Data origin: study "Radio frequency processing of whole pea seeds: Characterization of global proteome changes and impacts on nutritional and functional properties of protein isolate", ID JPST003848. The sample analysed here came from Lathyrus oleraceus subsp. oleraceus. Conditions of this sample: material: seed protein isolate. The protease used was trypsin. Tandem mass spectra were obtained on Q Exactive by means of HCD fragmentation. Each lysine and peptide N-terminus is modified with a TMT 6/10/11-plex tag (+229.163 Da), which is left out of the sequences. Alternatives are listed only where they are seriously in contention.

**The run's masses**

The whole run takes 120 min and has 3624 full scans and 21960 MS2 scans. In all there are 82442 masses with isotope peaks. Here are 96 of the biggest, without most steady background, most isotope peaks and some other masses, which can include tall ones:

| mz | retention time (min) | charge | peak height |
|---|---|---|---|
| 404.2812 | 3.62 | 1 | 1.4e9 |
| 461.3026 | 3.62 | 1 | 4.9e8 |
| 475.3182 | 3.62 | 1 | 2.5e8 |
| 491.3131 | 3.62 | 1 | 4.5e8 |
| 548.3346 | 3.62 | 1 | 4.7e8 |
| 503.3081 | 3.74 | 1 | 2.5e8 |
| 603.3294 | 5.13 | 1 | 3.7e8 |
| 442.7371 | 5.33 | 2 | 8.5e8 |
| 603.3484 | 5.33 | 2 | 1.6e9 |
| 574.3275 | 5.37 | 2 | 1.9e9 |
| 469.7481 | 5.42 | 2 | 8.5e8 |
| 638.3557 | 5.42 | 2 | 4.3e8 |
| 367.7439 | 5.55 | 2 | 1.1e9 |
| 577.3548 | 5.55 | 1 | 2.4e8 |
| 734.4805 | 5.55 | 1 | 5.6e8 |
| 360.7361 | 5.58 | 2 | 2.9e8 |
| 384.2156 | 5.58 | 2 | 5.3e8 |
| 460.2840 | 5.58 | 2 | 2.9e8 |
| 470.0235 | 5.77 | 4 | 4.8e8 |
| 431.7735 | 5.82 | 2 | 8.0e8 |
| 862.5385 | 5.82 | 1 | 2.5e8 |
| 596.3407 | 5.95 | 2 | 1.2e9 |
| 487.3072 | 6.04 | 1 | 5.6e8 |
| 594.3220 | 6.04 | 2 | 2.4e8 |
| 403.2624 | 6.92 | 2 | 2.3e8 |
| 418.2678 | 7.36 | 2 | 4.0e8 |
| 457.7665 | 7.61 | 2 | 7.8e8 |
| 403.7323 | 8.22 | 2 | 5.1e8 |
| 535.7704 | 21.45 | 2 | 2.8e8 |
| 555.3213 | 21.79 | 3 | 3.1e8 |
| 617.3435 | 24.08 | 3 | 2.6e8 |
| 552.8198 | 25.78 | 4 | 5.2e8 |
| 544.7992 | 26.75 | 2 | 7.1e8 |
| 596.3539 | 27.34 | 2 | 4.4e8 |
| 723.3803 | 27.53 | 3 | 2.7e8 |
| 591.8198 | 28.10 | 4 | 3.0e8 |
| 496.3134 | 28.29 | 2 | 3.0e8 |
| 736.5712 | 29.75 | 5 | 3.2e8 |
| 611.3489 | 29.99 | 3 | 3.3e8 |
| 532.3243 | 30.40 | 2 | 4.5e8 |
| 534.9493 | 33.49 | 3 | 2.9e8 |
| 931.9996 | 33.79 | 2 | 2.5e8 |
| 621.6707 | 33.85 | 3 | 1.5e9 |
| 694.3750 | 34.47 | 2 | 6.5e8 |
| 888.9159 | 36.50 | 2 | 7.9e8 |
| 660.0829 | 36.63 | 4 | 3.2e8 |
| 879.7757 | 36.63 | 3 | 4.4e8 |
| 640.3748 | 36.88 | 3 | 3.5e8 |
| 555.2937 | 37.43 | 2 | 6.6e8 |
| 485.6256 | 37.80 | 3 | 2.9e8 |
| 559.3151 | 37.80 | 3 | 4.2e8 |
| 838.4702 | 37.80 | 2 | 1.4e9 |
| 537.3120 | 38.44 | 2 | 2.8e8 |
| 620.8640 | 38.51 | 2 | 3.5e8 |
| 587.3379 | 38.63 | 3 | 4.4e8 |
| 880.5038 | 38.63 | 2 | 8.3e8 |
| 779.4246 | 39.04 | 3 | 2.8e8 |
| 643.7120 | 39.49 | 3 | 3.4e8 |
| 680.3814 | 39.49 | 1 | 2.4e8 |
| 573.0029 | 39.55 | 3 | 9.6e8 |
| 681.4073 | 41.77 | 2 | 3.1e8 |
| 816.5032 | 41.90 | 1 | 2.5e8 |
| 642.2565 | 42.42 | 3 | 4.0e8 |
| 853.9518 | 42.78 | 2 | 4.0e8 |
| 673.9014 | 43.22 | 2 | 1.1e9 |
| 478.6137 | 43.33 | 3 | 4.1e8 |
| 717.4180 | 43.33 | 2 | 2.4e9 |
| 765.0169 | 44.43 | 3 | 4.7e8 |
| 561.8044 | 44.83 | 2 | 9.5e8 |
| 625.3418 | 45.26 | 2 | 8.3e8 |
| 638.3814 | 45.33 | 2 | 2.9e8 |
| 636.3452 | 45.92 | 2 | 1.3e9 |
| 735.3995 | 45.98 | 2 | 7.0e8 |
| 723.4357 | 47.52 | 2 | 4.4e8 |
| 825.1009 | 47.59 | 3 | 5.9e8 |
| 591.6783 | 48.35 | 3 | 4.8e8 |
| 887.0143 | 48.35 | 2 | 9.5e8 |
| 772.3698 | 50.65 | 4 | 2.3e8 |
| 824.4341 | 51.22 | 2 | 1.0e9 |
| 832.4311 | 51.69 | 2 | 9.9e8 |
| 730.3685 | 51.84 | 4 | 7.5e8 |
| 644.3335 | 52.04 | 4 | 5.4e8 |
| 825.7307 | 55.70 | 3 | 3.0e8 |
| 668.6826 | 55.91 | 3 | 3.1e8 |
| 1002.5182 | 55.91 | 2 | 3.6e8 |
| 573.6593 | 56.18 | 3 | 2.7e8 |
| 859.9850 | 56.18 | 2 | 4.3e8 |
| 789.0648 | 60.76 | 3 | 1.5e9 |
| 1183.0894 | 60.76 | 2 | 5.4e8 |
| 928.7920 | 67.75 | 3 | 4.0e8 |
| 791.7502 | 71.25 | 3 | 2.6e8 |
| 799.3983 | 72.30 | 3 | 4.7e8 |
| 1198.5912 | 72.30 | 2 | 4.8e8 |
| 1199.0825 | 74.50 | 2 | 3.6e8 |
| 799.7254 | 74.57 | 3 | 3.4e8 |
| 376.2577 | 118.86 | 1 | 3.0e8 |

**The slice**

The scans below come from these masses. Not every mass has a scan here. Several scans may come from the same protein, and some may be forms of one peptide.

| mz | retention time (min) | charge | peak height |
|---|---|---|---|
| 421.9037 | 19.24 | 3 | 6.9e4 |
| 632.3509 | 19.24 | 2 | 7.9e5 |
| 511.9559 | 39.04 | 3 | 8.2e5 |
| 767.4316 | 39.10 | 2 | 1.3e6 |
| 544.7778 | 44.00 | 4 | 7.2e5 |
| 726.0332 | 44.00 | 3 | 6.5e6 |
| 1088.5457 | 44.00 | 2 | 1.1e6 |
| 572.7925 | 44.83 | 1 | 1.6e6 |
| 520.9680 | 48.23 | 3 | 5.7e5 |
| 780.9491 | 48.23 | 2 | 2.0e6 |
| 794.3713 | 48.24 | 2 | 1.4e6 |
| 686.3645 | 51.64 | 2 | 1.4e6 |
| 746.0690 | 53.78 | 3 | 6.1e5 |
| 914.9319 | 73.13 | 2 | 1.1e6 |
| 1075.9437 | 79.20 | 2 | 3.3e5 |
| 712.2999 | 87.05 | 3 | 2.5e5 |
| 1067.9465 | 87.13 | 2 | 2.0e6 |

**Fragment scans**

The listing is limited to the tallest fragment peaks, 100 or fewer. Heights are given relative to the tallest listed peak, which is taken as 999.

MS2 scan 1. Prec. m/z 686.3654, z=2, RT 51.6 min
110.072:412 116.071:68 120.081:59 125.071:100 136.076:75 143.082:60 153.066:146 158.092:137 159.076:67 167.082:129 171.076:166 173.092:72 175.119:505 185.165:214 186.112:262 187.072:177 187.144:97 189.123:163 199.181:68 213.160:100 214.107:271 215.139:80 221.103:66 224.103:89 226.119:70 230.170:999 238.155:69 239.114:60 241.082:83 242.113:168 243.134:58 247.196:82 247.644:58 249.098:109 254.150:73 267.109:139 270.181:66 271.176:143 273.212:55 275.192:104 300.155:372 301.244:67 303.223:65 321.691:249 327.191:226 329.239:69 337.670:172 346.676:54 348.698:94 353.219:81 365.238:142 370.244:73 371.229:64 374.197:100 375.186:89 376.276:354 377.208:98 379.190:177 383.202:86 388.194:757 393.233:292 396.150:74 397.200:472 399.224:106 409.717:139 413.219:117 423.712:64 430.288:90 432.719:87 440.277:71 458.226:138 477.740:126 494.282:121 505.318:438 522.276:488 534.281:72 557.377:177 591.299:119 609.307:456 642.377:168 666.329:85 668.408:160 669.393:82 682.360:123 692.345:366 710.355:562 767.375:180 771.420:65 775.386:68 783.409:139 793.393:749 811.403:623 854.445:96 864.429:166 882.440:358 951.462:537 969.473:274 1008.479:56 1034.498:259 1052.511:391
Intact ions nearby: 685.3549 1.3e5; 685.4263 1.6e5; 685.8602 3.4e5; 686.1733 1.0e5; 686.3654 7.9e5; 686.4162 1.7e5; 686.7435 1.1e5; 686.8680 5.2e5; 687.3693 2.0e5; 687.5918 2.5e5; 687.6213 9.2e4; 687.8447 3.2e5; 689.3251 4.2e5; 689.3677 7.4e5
Fragment ions: 189.123 -> y2 +VA, 393.233 -> b1 +Y, 522.276 -> b2 +E, 609.307 -> b3 +S, 710.355 -> b4 +T, 811.403 -> b5 +T, 882.440 -> b6 +A, 969.473 -> b7 +S, 591.299 -> b3-H2O, 692.345 -> b4-H2O, 793.393 -> b5-H2O, 864.429 -> b6-H2O, 951.462 -> b7-H2O, 1052.511 -> b8-H2O, 365.238 -> a1, 494.282 -> a2, 682.360 -> a4, 783.409 -> a5, 854.445 -> a6, 136.076 -> imm Y, 230.170 -> intact tag
Proposed peptide: YESTTASTLVA 99%

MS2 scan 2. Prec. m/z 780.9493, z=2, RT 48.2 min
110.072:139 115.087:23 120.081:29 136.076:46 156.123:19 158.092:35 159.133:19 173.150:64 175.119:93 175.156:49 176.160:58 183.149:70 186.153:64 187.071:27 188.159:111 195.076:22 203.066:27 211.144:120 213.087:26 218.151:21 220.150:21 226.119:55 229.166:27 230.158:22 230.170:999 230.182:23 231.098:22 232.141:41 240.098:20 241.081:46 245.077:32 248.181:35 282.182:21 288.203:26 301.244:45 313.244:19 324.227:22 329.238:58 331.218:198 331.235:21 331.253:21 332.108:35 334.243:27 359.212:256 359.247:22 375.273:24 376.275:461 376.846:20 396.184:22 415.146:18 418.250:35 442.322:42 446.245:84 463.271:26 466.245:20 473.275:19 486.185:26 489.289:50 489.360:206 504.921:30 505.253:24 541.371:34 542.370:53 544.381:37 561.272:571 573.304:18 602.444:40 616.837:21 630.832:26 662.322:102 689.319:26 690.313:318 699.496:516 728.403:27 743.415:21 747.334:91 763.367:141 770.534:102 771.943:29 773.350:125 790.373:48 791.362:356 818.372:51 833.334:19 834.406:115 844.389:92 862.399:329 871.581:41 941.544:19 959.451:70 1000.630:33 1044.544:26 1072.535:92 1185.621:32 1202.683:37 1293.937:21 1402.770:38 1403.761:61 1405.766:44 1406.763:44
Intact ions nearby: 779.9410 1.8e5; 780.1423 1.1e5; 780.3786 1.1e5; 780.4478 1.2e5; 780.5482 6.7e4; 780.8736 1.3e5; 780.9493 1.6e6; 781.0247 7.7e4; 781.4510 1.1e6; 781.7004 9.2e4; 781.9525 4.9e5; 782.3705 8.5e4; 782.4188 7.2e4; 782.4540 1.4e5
Fragment ions: 376.275 -> y1 +K, 489.360 -> y2 +L, 602.444 -> y3 +L, 699.496 -> y4 +P, 770.534 -> y5 +A, 871.581 -> y6 +T, 1000.630 -> y7 +E, 1202.683 -> y9 +SD, 359.212 -> b1 +E, 446.245 -> b2 +S, 561.272 -> b3 +D, 690.313 -> b4 +E, 791.362 -> b5 +T, 862.399 -> b6 +A, 959.451 -> b7 +P, 1072.535 -> b8 +L, 1185.621 -> b9 +L, 359.247 -> y1-NH3, 773.350 -> b5-H2O, 844.389 -> b6-H2O, 331.218 -> a1, 418.250 -> a2, 662.322 -> a4, 763.367 -> a5, 834.406 -> a6, 1044.544 -> a8, 771.943 -> p-H2O²⁺, 183.149 -> int. PL-CO, 203.066 -> int. SD, 211.144 -> int. PL, 213.087 -> int. ET-H2O, 231.098 -> int. ET, 245.077 -> int. DE, 282.182 -> int. APL, 324.227 -> int. PLL, 332.108 -> int. SDE, 230.170 -> intact tag
Proposed peptide: ESDETAPLLK 99%

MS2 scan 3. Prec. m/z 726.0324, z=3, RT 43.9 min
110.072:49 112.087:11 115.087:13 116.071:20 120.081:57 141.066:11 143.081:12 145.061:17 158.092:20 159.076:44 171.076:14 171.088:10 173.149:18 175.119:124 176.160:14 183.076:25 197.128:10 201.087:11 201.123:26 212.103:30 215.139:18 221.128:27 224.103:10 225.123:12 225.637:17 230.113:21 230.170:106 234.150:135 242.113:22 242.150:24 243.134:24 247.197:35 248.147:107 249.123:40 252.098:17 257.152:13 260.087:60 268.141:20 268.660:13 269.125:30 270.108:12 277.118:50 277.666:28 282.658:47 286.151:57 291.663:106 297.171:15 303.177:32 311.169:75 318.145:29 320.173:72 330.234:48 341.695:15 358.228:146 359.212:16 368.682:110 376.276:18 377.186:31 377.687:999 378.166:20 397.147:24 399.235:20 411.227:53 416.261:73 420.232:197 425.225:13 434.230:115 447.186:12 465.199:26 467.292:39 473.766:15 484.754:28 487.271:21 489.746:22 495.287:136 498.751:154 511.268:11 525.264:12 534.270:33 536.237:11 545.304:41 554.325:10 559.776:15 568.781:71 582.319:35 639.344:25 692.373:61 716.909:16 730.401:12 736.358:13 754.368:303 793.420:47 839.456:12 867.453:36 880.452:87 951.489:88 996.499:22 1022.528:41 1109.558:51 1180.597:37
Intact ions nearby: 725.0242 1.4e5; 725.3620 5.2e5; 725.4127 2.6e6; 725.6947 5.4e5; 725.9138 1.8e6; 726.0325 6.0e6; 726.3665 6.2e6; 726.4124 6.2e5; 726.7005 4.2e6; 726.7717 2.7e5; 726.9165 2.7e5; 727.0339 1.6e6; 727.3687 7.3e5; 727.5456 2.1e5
Fragment ions: 175.119 -> y1 +R, 303.177 -> y2 +Q, 416.261 -> y3 +I, 545.304 -> y4 +E, 692.373 -> y5 +F, 793.420 -> y6 +T, 880.452 -> y7 +S, 951.489 -> y8 +A, 1022.528 -> y9 +A, 1109.558 -> y10 +S, 1180.597 -> y11 +A, 358.228 -> b1 +Q, 495.287 -> b2 +H, 248.147 -> b2²⁺, 582.319 -> b3 +S, 291.663 -> b3²⁺, 639.344 -> b4 +G, 320.173 -> b4²⁺, 754.368 -> b5 +D, 377.687 -> b5²⁺, 867.453 -> b6 +I, 434.230 -> b6²⁺, 996.499 -> b7 +E, 498.751 -> b7²⁺, 534.270 -> b8²⁺ +A, 158.092 -> y1-NH3, 286.151 -> y2-NH3, 399.235 -> y3-NH3, 282.658 -> b3-H2O²⁺, 311.169 -> b4-H2O²⁺, 736.358 -> b5-H2O, 368.682 -> b5-H2O²⁺, 425.225 -> b6-H2O²⁺, 489.746 -> b7-H2O²⁺, 525.264 -> b8-H2O²⁺, 568.781 -> b9-H2O²⁺, 330.234 -> a1, 467.292 -> a2, 554.325 -> a3, 839.456 -> a6, 115.087 -> int. AA-CO, 141.066 -> int. AS-H2O, 143.081 -> int. AA, 145.061 -> int. SG, 159.076 -> int. AS, 183.076 -> int. EA-H2O, 201.087 -> int. EA, 212.103 -> int. ASA-H2O, 215.139 -> int. IE-CO, 221.128 -> int. TF-CO, 225.123 -> int. IE-H2O, 230.113 -> int. ASA, 242.150 -> int. IQ, 243.134 -> int. IE, 249.123 -> int. TF, 260.087 -> int. SGD, 277.118 -> int. FE, 378.166 -> int. TFE, 397.147 -> int. HSGD, 465.199 -> int. STFE, 110.072 -> imm H, 112.087 -> imm R-NH3, 120.081 -> imm F, 230.170 -> intact tag
Proposed peptide: QHSGDIEASAASTFEIQR 99%

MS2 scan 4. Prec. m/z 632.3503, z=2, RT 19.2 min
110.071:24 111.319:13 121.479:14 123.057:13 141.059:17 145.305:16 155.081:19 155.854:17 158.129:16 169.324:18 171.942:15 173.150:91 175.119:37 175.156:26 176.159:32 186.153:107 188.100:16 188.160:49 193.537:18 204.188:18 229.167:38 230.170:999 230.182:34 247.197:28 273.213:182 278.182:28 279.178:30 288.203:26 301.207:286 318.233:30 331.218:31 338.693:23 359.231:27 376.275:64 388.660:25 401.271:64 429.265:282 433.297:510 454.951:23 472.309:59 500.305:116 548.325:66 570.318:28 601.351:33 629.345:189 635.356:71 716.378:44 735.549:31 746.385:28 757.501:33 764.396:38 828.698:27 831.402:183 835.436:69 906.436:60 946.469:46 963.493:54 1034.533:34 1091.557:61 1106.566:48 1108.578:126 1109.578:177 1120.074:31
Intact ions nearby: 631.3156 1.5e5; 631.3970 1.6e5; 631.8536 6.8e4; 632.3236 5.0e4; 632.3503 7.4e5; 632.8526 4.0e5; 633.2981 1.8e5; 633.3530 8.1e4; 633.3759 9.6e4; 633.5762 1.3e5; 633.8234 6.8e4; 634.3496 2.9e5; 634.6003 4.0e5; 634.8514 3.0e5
Fragment ions: 376.275 -> y1 +K, 433.297 -> y2 +G, 548.325 -> y3 +D, 635.356 -> y4 +S, 764.396 -> y5 +E, 835.436 -> y6 +A, 963.493 -> y7 +Q, 301.207 -> b1 +A, 429.265 -> b2 +Q, 500.305 -> b3 +A, 629.345 -> b4 +E, 716.378 -> b5 +S, 831.402 -> b6 +D, 746.385 -> y5-H2O, 946.469 -> y7-NH3, 273.213 -> a1, 401.271 -> a2, 472.309 -> a3, 601.351 -> a4, 230.170 -> intact tag
Proposed peptide: AQAESDGK 99%

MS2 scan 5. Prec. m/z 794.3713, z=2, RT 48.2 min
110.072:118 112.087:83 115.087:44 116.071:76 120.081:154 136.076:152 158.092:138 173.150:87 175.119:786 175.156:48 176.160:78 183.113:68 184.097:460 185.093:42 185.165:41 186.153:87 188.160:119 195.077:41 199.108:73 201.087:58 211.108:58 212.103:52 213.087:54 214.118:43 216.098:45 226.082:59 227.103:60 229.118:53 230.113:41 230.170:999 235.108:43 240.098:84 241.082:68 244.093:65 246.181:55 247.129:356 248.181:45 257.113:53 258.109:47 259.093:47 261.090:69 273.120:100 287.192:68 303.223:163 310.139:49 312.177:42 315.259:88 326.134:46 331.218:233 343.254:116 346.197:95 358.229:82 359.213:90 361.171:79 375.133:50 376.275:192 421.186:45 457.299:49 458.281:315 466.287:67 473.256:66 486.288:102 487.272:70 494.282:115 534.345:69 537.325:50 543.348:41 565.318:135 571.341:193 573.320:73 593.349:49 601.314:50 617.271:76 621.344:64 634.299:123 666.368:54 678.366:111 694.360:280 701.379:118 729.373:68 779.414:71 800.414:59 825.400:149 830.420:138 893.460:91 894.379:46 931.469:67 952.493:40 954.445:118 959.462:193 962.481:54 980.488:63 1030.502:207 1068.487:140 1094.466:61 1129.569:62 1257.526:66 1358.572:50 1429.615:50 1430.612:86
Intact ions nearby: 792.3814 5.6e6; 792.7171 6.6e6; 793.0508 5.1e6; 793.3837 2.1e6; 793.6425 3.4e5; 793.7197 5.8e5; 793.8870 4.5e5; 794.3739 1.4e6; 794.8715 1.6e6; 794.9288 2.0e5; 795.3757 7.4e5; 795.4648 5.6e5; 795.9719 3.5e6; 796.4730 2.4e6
Fragment ions: 175.119 -> y1 +R, 421.186 -> y3 +MD, 634.299 -> y5 +NV, 894.379 -> y7 +ME, 1094.466 -> y9 +AE, 1257.526 -> y10 +Y, 331.218 -> b1 +T, 494.282 -> b2 +Y, 565.318 -> b3 +A, 694.360 -> b4 +E, 825.400 -> b5 +M, 954.445 -> b6 +E, 1068.487 -> b7 +N, 158.092 -> y1-NH3, 273.120 -> y2-NH3, 617.271 -> y5-NH3, 303.223 -> a1, 466.287 -> a2, 537.325 -> a3, 666.368 -> a4, 375.133 -> int. MEN, 112.087 -> imm R-NH3, 136.076 -> imm Y, 230.170 -> intact tag
Proposed peptide: TYAEMENVMDR 99%

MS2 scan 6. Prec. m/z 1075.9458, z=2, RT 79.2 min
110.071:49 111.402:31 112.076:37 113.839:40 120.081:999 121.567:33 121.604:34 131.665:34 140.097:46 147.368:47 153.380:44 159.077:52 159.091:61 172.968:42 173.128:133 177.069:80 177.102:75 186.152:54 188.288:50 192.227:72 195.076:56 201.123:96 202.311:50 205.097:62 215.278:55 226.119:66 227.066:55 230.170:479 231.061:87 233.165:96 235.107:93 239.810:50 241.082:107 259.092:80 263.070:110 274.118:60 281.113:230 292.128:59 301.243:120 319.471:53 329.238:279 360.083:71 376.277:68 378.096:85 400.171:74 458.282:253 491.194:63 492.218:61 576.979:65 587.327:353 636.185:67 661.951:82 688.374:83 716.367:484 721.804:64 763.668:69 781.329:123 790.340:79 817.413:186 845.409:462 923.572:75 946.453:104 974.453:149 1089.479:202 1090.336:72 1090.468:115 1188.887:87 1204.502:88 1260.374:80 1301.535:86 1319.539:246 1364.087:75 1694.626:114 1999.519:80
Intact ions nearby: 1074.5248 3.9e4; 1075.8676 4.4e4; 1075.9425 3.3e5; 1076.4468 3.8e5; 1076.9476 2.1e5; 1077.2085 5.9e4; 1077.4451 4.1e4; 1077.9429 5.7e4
Fragment ions: 281.113 -> y2 +FD, 329.238 -> b1 +V, 458.282 -> b2 +E, 587.327 -> b3 +E, 716.367 -> b4 +E, 845.409 -> b5 +E, 974.453 -> b6 +E, 1089.479 -> b7 +D, 1204.502 -> b8 +D, 1319.539 -> b9 +D, 301.243 -> a1, 688.374 -> a4, 817.413 -> a5, 946.453 -> a6, 173.128 -> int. SL-CO, 177.102 -> int. GF-CO, 201.123 -> int. SL, 205.097 -> int. GF, 231.061 -> int. DD, 235.107 -> int. FS, 241.082 -> int. EE-H2O, 259.092 -> int. EE, 263.070 -> int. DM[Oxidation], 274.118 -> int. GFS-H2O, 292.128 -> int. GFS, 378.096 -> int. DDM[Oxidation], 120.081 -> imm F, 230.170 -> intact tag
Proposed peptide: VEEEEEDDDM[Oxidation]GFSLFD 99%

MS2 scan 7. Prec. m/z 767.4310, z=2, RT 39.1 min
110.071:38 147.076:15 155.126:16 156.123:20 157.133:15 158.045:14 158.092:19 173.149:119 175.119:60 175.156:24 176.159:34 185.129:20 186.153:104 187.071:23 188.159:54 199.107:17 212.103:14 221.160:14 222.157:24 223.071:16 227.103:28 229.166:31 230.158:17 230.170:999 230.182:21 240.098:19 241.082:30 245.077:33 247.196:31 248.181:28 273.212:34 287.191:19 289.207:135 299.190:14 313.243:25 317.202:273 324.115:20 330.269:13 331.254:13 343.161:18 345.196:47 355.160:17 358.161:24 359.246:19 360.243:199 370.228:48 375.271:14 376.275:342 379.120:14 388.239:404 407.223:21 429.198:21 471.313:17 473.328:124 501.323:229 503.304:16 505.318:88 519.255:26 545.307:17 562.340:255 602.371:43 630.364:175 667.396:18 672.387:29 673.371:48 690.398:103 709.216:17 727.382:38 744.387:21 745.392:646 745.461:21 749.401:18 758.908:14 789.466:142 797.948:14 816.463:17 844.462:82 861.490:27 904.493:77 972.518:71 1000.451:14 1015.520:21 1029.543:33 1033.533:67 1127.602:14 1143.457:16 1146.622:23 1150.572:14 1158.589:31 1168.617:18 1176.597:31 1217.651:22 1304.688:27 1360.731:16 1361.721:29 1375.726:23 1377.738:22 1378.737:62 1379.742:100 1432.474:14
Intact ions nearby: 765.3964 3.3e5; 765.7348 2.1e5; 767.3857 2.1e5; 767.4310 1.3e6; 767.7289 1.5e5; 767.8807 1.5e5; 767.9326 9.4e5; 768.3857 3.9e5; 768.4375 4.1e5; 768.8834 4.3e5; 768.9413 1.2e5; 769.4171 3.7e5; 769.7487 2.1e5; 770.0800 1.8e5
Fragment ions: 376.275 -> y1 +K, 505.318 -> y2 +E, 562.340 -> y3 +G, 690.398 -> y4 +Q, 789.466 -> y5 +V, 904.493 -> y6 +D, 1033.533 -> y7 +E, 1146.622 -> y8 +I, 1217.651 -> y9 +A, 317.202 -> b1 +S, 388.239 -> b2 +A, 501.323 -> b3 +I, 630.364 -> b4 +E, 745.392 -> b5 +D, 844.462 -> b6 +V, 972.518 -> b7 +Q, 1029.543 -> b8 +G, 1158.589 -> b9 +E, 359.246 -> y1-NH3, 545.307 -> y3-NH3, 672.387 -> y4-H2O, 673.371 -> y4-NH3, 1015.520 -> y7-H2O, 370.228 -> b2-H2O, 727.382 -> b5-H2O, 289.207 -> a1, 360.243 -> a2, 473.328 -> a3, 602.371 -> a4, 816.463 -> a6, 157.133 -> int. AI-CO, 185.129 -> int. AI, 187.071 -> int. GE, 245.077 -> int. ED, 343.161 -> int. DVQ, 358.161 -> int. IED, 429.198 -> int. AIED, 230.170 -> intact tag
Proposed peptide: SAIEDVQGEK 99%

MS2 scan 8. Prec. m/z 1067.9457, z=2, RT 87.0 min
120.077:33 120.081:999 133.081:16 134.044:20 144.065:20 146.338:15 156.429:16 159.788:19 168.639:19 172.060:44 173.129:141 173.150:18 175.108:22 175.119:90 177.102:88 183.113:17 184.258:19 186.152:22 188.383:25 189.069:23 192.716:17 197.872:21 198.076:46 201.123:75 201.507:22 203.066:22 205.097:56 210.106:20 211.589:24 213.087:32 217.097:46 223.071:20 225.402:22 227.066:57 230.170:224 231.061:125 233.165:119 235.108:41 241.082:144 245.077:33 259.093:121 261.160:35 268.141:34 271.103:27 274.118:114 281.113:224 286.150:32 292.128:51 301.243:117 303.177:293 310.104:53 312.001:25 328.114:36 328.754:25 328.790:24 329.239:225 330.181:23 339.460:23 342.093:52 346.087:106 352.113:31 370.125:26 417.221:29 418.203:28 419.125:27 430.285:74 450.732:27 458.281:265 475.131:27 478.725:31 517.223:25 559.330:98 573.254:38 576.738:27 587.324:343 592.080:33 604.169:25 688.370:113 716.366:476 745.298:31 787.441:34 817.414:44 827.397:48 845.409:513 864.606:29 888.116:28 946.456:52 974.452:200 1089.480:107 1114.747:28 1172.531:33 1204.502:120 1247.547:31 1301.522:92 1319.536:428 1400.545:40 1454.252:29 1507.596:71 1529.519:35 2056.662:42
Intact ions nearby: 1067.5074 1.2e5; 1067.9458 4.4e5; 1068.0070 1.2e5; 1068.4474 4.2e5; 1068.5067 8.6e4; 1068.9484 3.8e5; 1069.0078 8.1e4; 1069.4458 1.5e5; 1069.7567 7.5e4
Against scan 6, this peptide measures about 16.00 Da lighter. The peaks in common include scan 6's b3, b4, b5, b6, b7, b8, b9 and y2.
Fragment ions: 134.044 -> y1 +D, 281.113 -> y2 +F, 329.239 -> b1 +V, 458.281 -> b2 +E, 587.324 -> b3 +E, 716.366 -> b4 +E, 845.409 -> b5 +E, 974.452 -> b6 +E, 1089.480 -> b7 +D, 1204.502 -> b8 +D, 1319.536 -> b9 +D, 1507.596 -> b11 +MG, 827.397 -> b5-H2O, 1301.522 -> b9-H2O, 301.243 -> a1, 430.285 -> a2, 559.330 -> a3, 688.370 -> a4, 817.414 -> a5, 946.456 -> a6, 173.129 -> int. SL-CO, 177.102 -> int. GF-CO, 183.113 -> int. SL-H2O, 189.069 -> int. MG, 201.123 -> int. SL, 203.066 -> int. DD-CO, 205.097 -> int. GF, 217.097 -> int. FS-H2O, 227.066 -> int. ED-H2O, 231.061 -> int. DD, 233.165 -> int. LF-CO, 235.108 -> int. FS, 241.082 -> int. EE-H2O, 245.077 -> int. ED, 259.093 -> int. EE, 261.160 -> int. LF, 274.118 -> int. GFS-H2O, 292.128 -> int. GFS, 346.087 -> int. DDD, 419.125 -> int. DDMG, 475.131 -> int. EDDD, 120.081 -> imm F, 230.170 -> intact tag
Proposed peptide: VEEEEEDDDMGFSLFD 99%

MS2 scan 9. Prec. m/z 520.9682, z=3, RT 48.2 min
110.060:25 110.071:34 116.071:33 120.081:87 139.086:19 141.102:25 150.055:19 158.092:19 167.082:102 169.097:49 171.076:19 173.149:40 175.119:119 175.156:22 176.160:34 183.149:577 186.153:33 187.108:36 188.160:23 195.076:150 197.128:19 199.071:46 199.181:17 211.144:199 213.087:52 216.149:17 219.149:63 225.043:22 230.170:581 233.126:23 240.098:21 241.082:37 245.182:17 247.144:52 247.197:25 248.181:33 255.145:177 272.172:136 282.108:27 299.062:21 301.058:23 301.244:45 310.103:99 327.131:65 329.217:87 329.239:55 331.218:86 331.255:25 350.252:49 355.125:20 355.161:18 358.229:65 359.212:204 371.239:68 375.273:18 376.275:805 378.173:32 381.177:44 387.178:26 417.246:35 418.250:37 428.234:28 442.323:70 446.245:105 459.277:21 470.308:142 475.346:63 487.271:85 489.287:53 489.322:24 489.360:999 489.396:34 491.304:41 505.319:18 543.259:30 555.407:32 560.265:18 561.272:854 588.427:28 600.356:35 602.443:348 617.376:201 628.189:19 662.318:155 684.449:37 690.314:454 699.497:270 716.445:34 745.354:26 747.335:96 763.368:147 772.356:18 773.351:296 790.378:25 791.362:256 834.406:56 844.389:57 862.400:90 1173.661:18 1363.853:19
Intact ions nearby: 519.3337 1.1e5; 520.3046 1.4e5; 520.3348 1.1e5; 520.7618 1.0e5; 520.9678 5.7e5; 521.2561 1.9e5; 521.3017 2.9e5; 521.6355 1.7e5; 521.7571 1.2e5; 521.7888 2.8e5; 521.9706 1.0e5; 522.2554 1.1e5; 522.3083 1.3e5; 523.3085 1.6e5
The same neutral mass as scan 2, in a different charge state and at about the same time. Shared peaks include that scan's b3, b4, b5, b6, y1, y2, y3 and y4.
Fragment ions: 376.275 -> y1 +K, 489.360 -> y2 +L, 245.182 -> y2²⁺, 602.443 -> y3 +L, 699.497 -> y4 +P, 350.252 -> y4²⁺, 359.212 -> b1 +E, 446.245 -> b2 +S, 561.272 -> b3 +D, 690.314 -> b4 +E, 791.362 -> b5 +T, 862.400 -> b6 +A, 428.234 -> b2-H2O, 543.259 -> b3-H2O, 773.351 -> b5-H2O, 844.389 -> b6-H2O, 331.218 -> a1, 418.250 -> a2, 662.318 -> a4, 763.368 -> a5, 834.406 -> a6, 141.102 -> int. AP-CO, 169.097 -> int. AP, 183.149 -> int. PL-CO, 211.144 -> int. PL, 230.170 -> intact tag
Proposed peptide: ESDETAPLLK 99%

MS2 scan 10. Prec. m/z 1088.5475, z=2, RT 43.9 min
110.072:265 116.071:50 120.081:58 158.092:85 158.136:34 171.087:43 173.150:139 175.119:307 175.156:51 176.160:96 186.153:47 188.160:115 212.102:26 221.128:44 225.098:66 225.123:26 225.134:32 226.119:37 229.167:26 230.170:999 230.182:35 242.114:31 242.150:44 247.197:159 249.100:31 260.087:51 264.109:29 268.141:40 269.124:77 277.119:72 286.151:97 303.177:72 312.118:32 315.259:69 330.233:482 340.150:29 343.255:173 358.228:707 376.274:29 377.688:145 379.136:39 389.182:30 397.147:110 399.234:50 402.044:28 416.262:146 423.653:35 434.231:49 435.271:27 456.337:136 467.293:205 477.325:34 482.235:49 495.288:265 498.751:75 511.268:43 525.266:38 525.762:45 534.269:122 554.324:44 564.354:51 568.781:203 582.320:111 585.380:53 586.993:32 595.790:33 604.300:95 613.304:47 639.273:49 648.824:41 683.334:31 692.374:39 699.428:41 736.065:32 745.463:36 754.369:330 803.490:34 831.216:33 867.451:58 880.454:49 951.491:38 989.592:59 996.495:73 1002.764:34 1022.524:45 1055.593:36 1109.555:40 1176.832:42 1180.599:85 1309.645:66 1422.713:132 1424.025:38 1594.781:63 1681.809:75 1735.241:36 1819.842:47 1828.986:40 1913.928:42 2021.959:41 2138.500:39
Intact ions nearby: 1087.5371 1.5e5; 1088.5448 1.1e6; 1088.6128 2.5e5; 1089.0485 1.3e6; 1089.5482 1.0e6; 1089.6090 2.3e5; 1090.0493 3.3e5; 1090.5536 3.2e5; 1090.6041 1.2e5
Same neutral mass as scan 3, in a different charge state and at about the same time. Recurring here: that scan's y2, y3, y5, y7, y8, y9, y10 and y11.
Fragment ions: 175.119 -> y1 +R, 303.177 -> y2 +Q, 416.262 -> y3 +I, 692.374 -> y5 +FE, 880.454 -> y7 +ST, 951.491 -> y8 +A, 1022.524 -> y9 +A, 1109.555 -> y10 +S, 1180.599 -> y11 +A, 1309.645 -> y12 +E, 1422.713 -> y13 +I, 1594.781 -> y15 +GD, 1681.809 -> y16 +S, 358.228 -> b1 +Q, 495.288 -> b2 +H, 582.320 -> b3 +S, 754.369 -> b5 +GD, 867.451 -> b6 +I, 996.495 -> b7 +E, 613.304 -> b10²⁺ +ASA, 648.824 -> b11²⁺ +A, 158.092 -> y1-NH3, 286.151 -> y2-NH3, 399.234 -> y3-NH3, 568.781 -> b9-H2O²⁺, 604.300 -> b10-H2O²⁺, 683.334 -> b12-H2O²⁺, 330.233 -> a1, 467.293 -> a2, 554.324 -> a3, 225.098 -> int. HS, 242.150 -> int. IQ, 260.087 -> int. SGD, 277.119 -> int. FE, 397.147 -> int. HSGD, 110.072 -> imm H, 120.081 -> imm F, 230.170 -> intact tag
Proposed peptide: QHSGDIEASAASTFEIQR 99%

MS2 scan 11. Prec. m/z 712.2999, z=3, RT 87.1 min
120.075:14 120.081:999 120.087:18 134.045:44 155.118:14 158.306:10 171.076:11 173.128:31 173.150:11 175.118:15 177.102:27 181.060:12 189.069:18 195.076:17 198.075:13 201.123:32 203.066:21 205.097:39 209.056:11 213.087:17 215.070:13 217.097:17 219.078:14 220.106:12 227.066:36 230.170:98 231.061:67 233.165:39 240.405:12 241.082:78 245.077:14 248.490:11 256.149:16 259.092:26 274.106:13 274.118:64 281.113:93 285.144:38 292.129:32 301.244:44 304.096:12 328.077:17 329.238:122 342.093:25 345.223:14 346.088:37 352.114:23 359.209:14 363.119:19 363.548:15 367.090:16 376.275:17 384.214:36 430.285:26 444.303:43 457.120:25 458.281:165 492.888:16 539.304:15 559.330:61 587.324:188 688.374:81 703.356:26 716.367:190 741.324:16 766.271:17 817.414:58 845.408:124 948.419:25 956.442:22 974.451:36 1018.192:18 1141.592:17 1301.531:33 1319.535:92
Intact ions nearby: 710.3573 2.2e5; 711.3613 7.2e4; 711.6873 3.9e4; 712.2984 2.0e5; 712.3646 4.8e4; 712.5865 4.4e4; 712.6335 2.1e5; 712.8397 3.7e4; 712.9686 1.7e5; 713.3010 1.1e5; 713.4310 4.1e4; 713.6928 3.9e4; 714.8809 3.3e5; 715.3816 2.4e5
Same neutral mass as scan 8, at another charge and at about the same time. Recurring here: that scan's b2, b3, b4, b5, b6, b9, y1 and y2.
Fragment ions: 134.045 -> y1 +D, 281.113 -> y2 +F, 329.238 -> b1 +V, 458.281 -> b2 +E, 587.324 -> b3 +E, 716.367 -> b4 +E, 845.408 -> b5 +E, 974.451 -> b6 +E, 1319.535 -> b9 +DDD, 956.442 -> b6-H2O, 1301.531 -> b9-H2O, 301.244 -> a1, 430.285 -> a2, 559.330 -> a3, 688.374 -> a4, 817.414 -> a5, 173.128 -> int. SL-CO, 177.102 -> int. GF-CO, 189.069 -> int. MG, 201.123 -> int. SL, 203.066 -> int. DD-CO, 205.097 -> int. GF, 227.066 -> int. ED-H2O, 231.061 -> int. DD, 241.082 -> int. EE-H2O, 245.077 -> int. ED, 259.092 -> int. EE, 274.118 -> int. GFS-H2O, 292.129 -> int. GFS, 304.096 -> int. DMG, 346.088 -> int. DDD, 120.081 -> imm F, 230.170 -> intact tag
Proposed peptide: VEEEEEDDDMGFSLFD 99%

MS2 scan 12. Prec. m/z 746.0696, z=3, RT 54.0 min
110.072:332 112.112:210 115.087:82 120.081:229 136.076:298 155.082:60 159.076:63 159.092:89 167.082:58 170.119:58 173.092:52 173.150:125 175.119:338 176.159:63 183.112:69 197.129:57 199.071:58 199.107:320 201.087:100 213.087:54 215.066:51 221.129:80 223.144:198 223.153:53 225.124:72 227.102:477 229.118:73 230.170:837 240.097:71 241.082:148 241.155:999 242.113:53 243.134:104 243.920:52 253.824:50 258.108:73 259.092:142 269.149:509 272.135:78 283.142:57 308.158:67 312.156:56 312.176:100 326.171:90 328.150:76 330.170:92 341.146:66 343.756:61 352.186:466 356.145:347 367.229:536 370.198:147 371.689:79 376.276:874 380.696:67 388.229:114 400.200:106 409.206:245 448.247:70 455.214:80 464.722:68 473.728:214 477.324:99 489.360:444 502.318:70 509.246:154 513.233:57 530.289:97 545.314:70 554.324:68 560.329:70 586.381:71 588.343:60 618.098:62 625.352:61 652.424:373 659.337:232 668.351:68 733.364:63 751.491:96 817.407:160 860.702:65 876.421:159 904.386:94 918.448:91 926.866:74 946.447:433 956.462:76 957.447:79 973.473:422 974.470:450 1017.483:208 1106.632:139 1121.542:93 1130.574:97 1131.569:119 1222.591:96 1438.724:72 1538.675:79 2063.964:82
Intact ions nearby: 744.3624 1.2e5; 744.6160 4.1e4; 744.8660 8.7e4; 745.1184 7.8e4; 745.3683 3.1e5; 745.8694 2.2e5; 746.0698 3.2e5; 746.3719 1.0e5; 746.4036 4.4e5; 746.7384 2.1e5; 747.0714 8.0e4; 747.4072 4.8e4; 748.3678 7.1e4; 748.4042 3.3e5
Fragment ions: 376.276 -> y1 +K, 489.360 -> y2 +L, 652.424 -> y3 +Y, 751.491 -> y4 +V, 1106.632 -> y7 +PEE, 367.229 -> b1 +H, 530.289 -> b2 +Y, 659.337 -> b3 +E, 330.170 -> b3²⁺, 380.696 -> b4²⁺ +T, 817.407 -> b5 +G, 409.206 -> b5²⁺, 946.447 -> b6 +E, 473.728 -> b6²⁺, 1017.483 -> b7 +A, 509.246 -> b7²⁺, 1130.574 -> b8 +L, 371.689 -> b4-H2O²⁺, 400.200 -> b5-H2O²⁺, 464.722 -> b6-H2O²⁺, 918.448 -> a6, 240.097 -> int. GEA-H2O, 258.108 -> int. GEA, 356.145 -> int. PEE, 455.214 -> int. PEEV, 110.072 -> imm H, 136.076 -> imm Y, 230.170 -> intact tag, 1131.569 -> b8 isotope
Proposed peptide: HYETGEALPEEVYLK 99%

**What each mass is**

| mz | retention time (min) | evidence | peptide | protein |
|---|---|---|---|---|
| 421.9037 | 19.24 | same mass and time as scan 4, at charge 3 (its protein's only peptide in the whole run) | AQAESDGK | 60S ribosomal protein L7a (A0A9D4Y1A7) (rests on one peptide) |
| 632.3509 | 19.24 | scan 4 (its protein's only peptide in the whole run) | AQAESDGK | 60S ribosomal protein L7a (A0A9D4Y1A7) (rests on one peptide) |
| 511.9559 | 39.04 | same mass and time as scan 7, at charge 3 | SAIEDVQGEK | oligopeptidase A (A0A9D5BCB2) |
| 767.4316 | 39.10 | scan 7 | SAIEDVQGEK | oligopeptidase A (A0A9D5BCB2) |
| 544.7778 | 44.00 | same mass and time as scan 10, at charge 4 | QHSGDIEASAASTFEIQR | 60S acidic ribosomal protein P3 (A0A9D4ZW65) |
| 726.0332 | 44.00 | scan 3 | QHSGDIEASAASTFEIQR | 60S acidic ribosomal protein P3 (A0A9D4ZW65) |
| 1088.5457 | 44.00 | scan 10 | QHSGDIEASAASTFEIQR | 60S acidic ribosomal protein P3 (A0A9D4ZW65) |
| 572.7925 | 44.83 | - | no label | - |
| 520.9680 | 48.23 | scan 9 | ESDETAPLLK | GrpE protein homolog (A0A9D5AJ24) |
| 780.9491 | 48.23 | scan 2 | ESDETAPLLK | GrpE protein homolog (A0A9D5AJ24) |
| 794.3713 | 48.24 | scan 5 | TYAEMENVMDR | GrpE protein homolog (A0A9D5AJ24) |
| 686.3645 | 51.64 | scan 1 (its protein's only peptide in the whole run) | YESTTASTLVA | RPS13 (rests on one peptide) |
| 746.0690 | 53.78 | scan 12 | HYETGEALPEEVYLK | oligopeptidase A (A0A9D5BCB2) |
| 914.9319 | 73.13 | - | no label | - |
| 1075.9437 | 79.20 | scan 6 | VEEEEEDDDM[Oxidation]GFSLFD | 60S acidic ribosomal protein P3 (A0A9D4ZW65) |
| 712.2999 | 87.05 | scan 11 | VEEEEEDDDMGFSLFD | 60S acidic ribosomal protein P3 (A0A9D4ZW65) |
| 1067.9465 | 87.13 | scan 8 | VEEEEEDDDMGFSLFD | 60S acidic ribosomal protein P3 (A0A9D4ZW65) |

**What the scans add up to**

- Scans 2, 5 and 9: 2 peptides of GrpE protein homolog (KIW84_054875, A0A9D5AJ24). These scans cover residues 141-151 and 197-206 of its 292 residues.
- Scans 3, 6, 8, 10 and 11: 2 peptides of 60S acidic ribosomal protein P3 (KIW84_071542, A0A9D4ZW65). These scans cover residues 153-170 and 239-254 of its 254 residues.
- Scans 7 and 12: 2 peptides of oligopeptidase A (KIW84_023900, A0A9D5BCB2). These scans cover residues 177-186 and 622-636 of its 787 residues.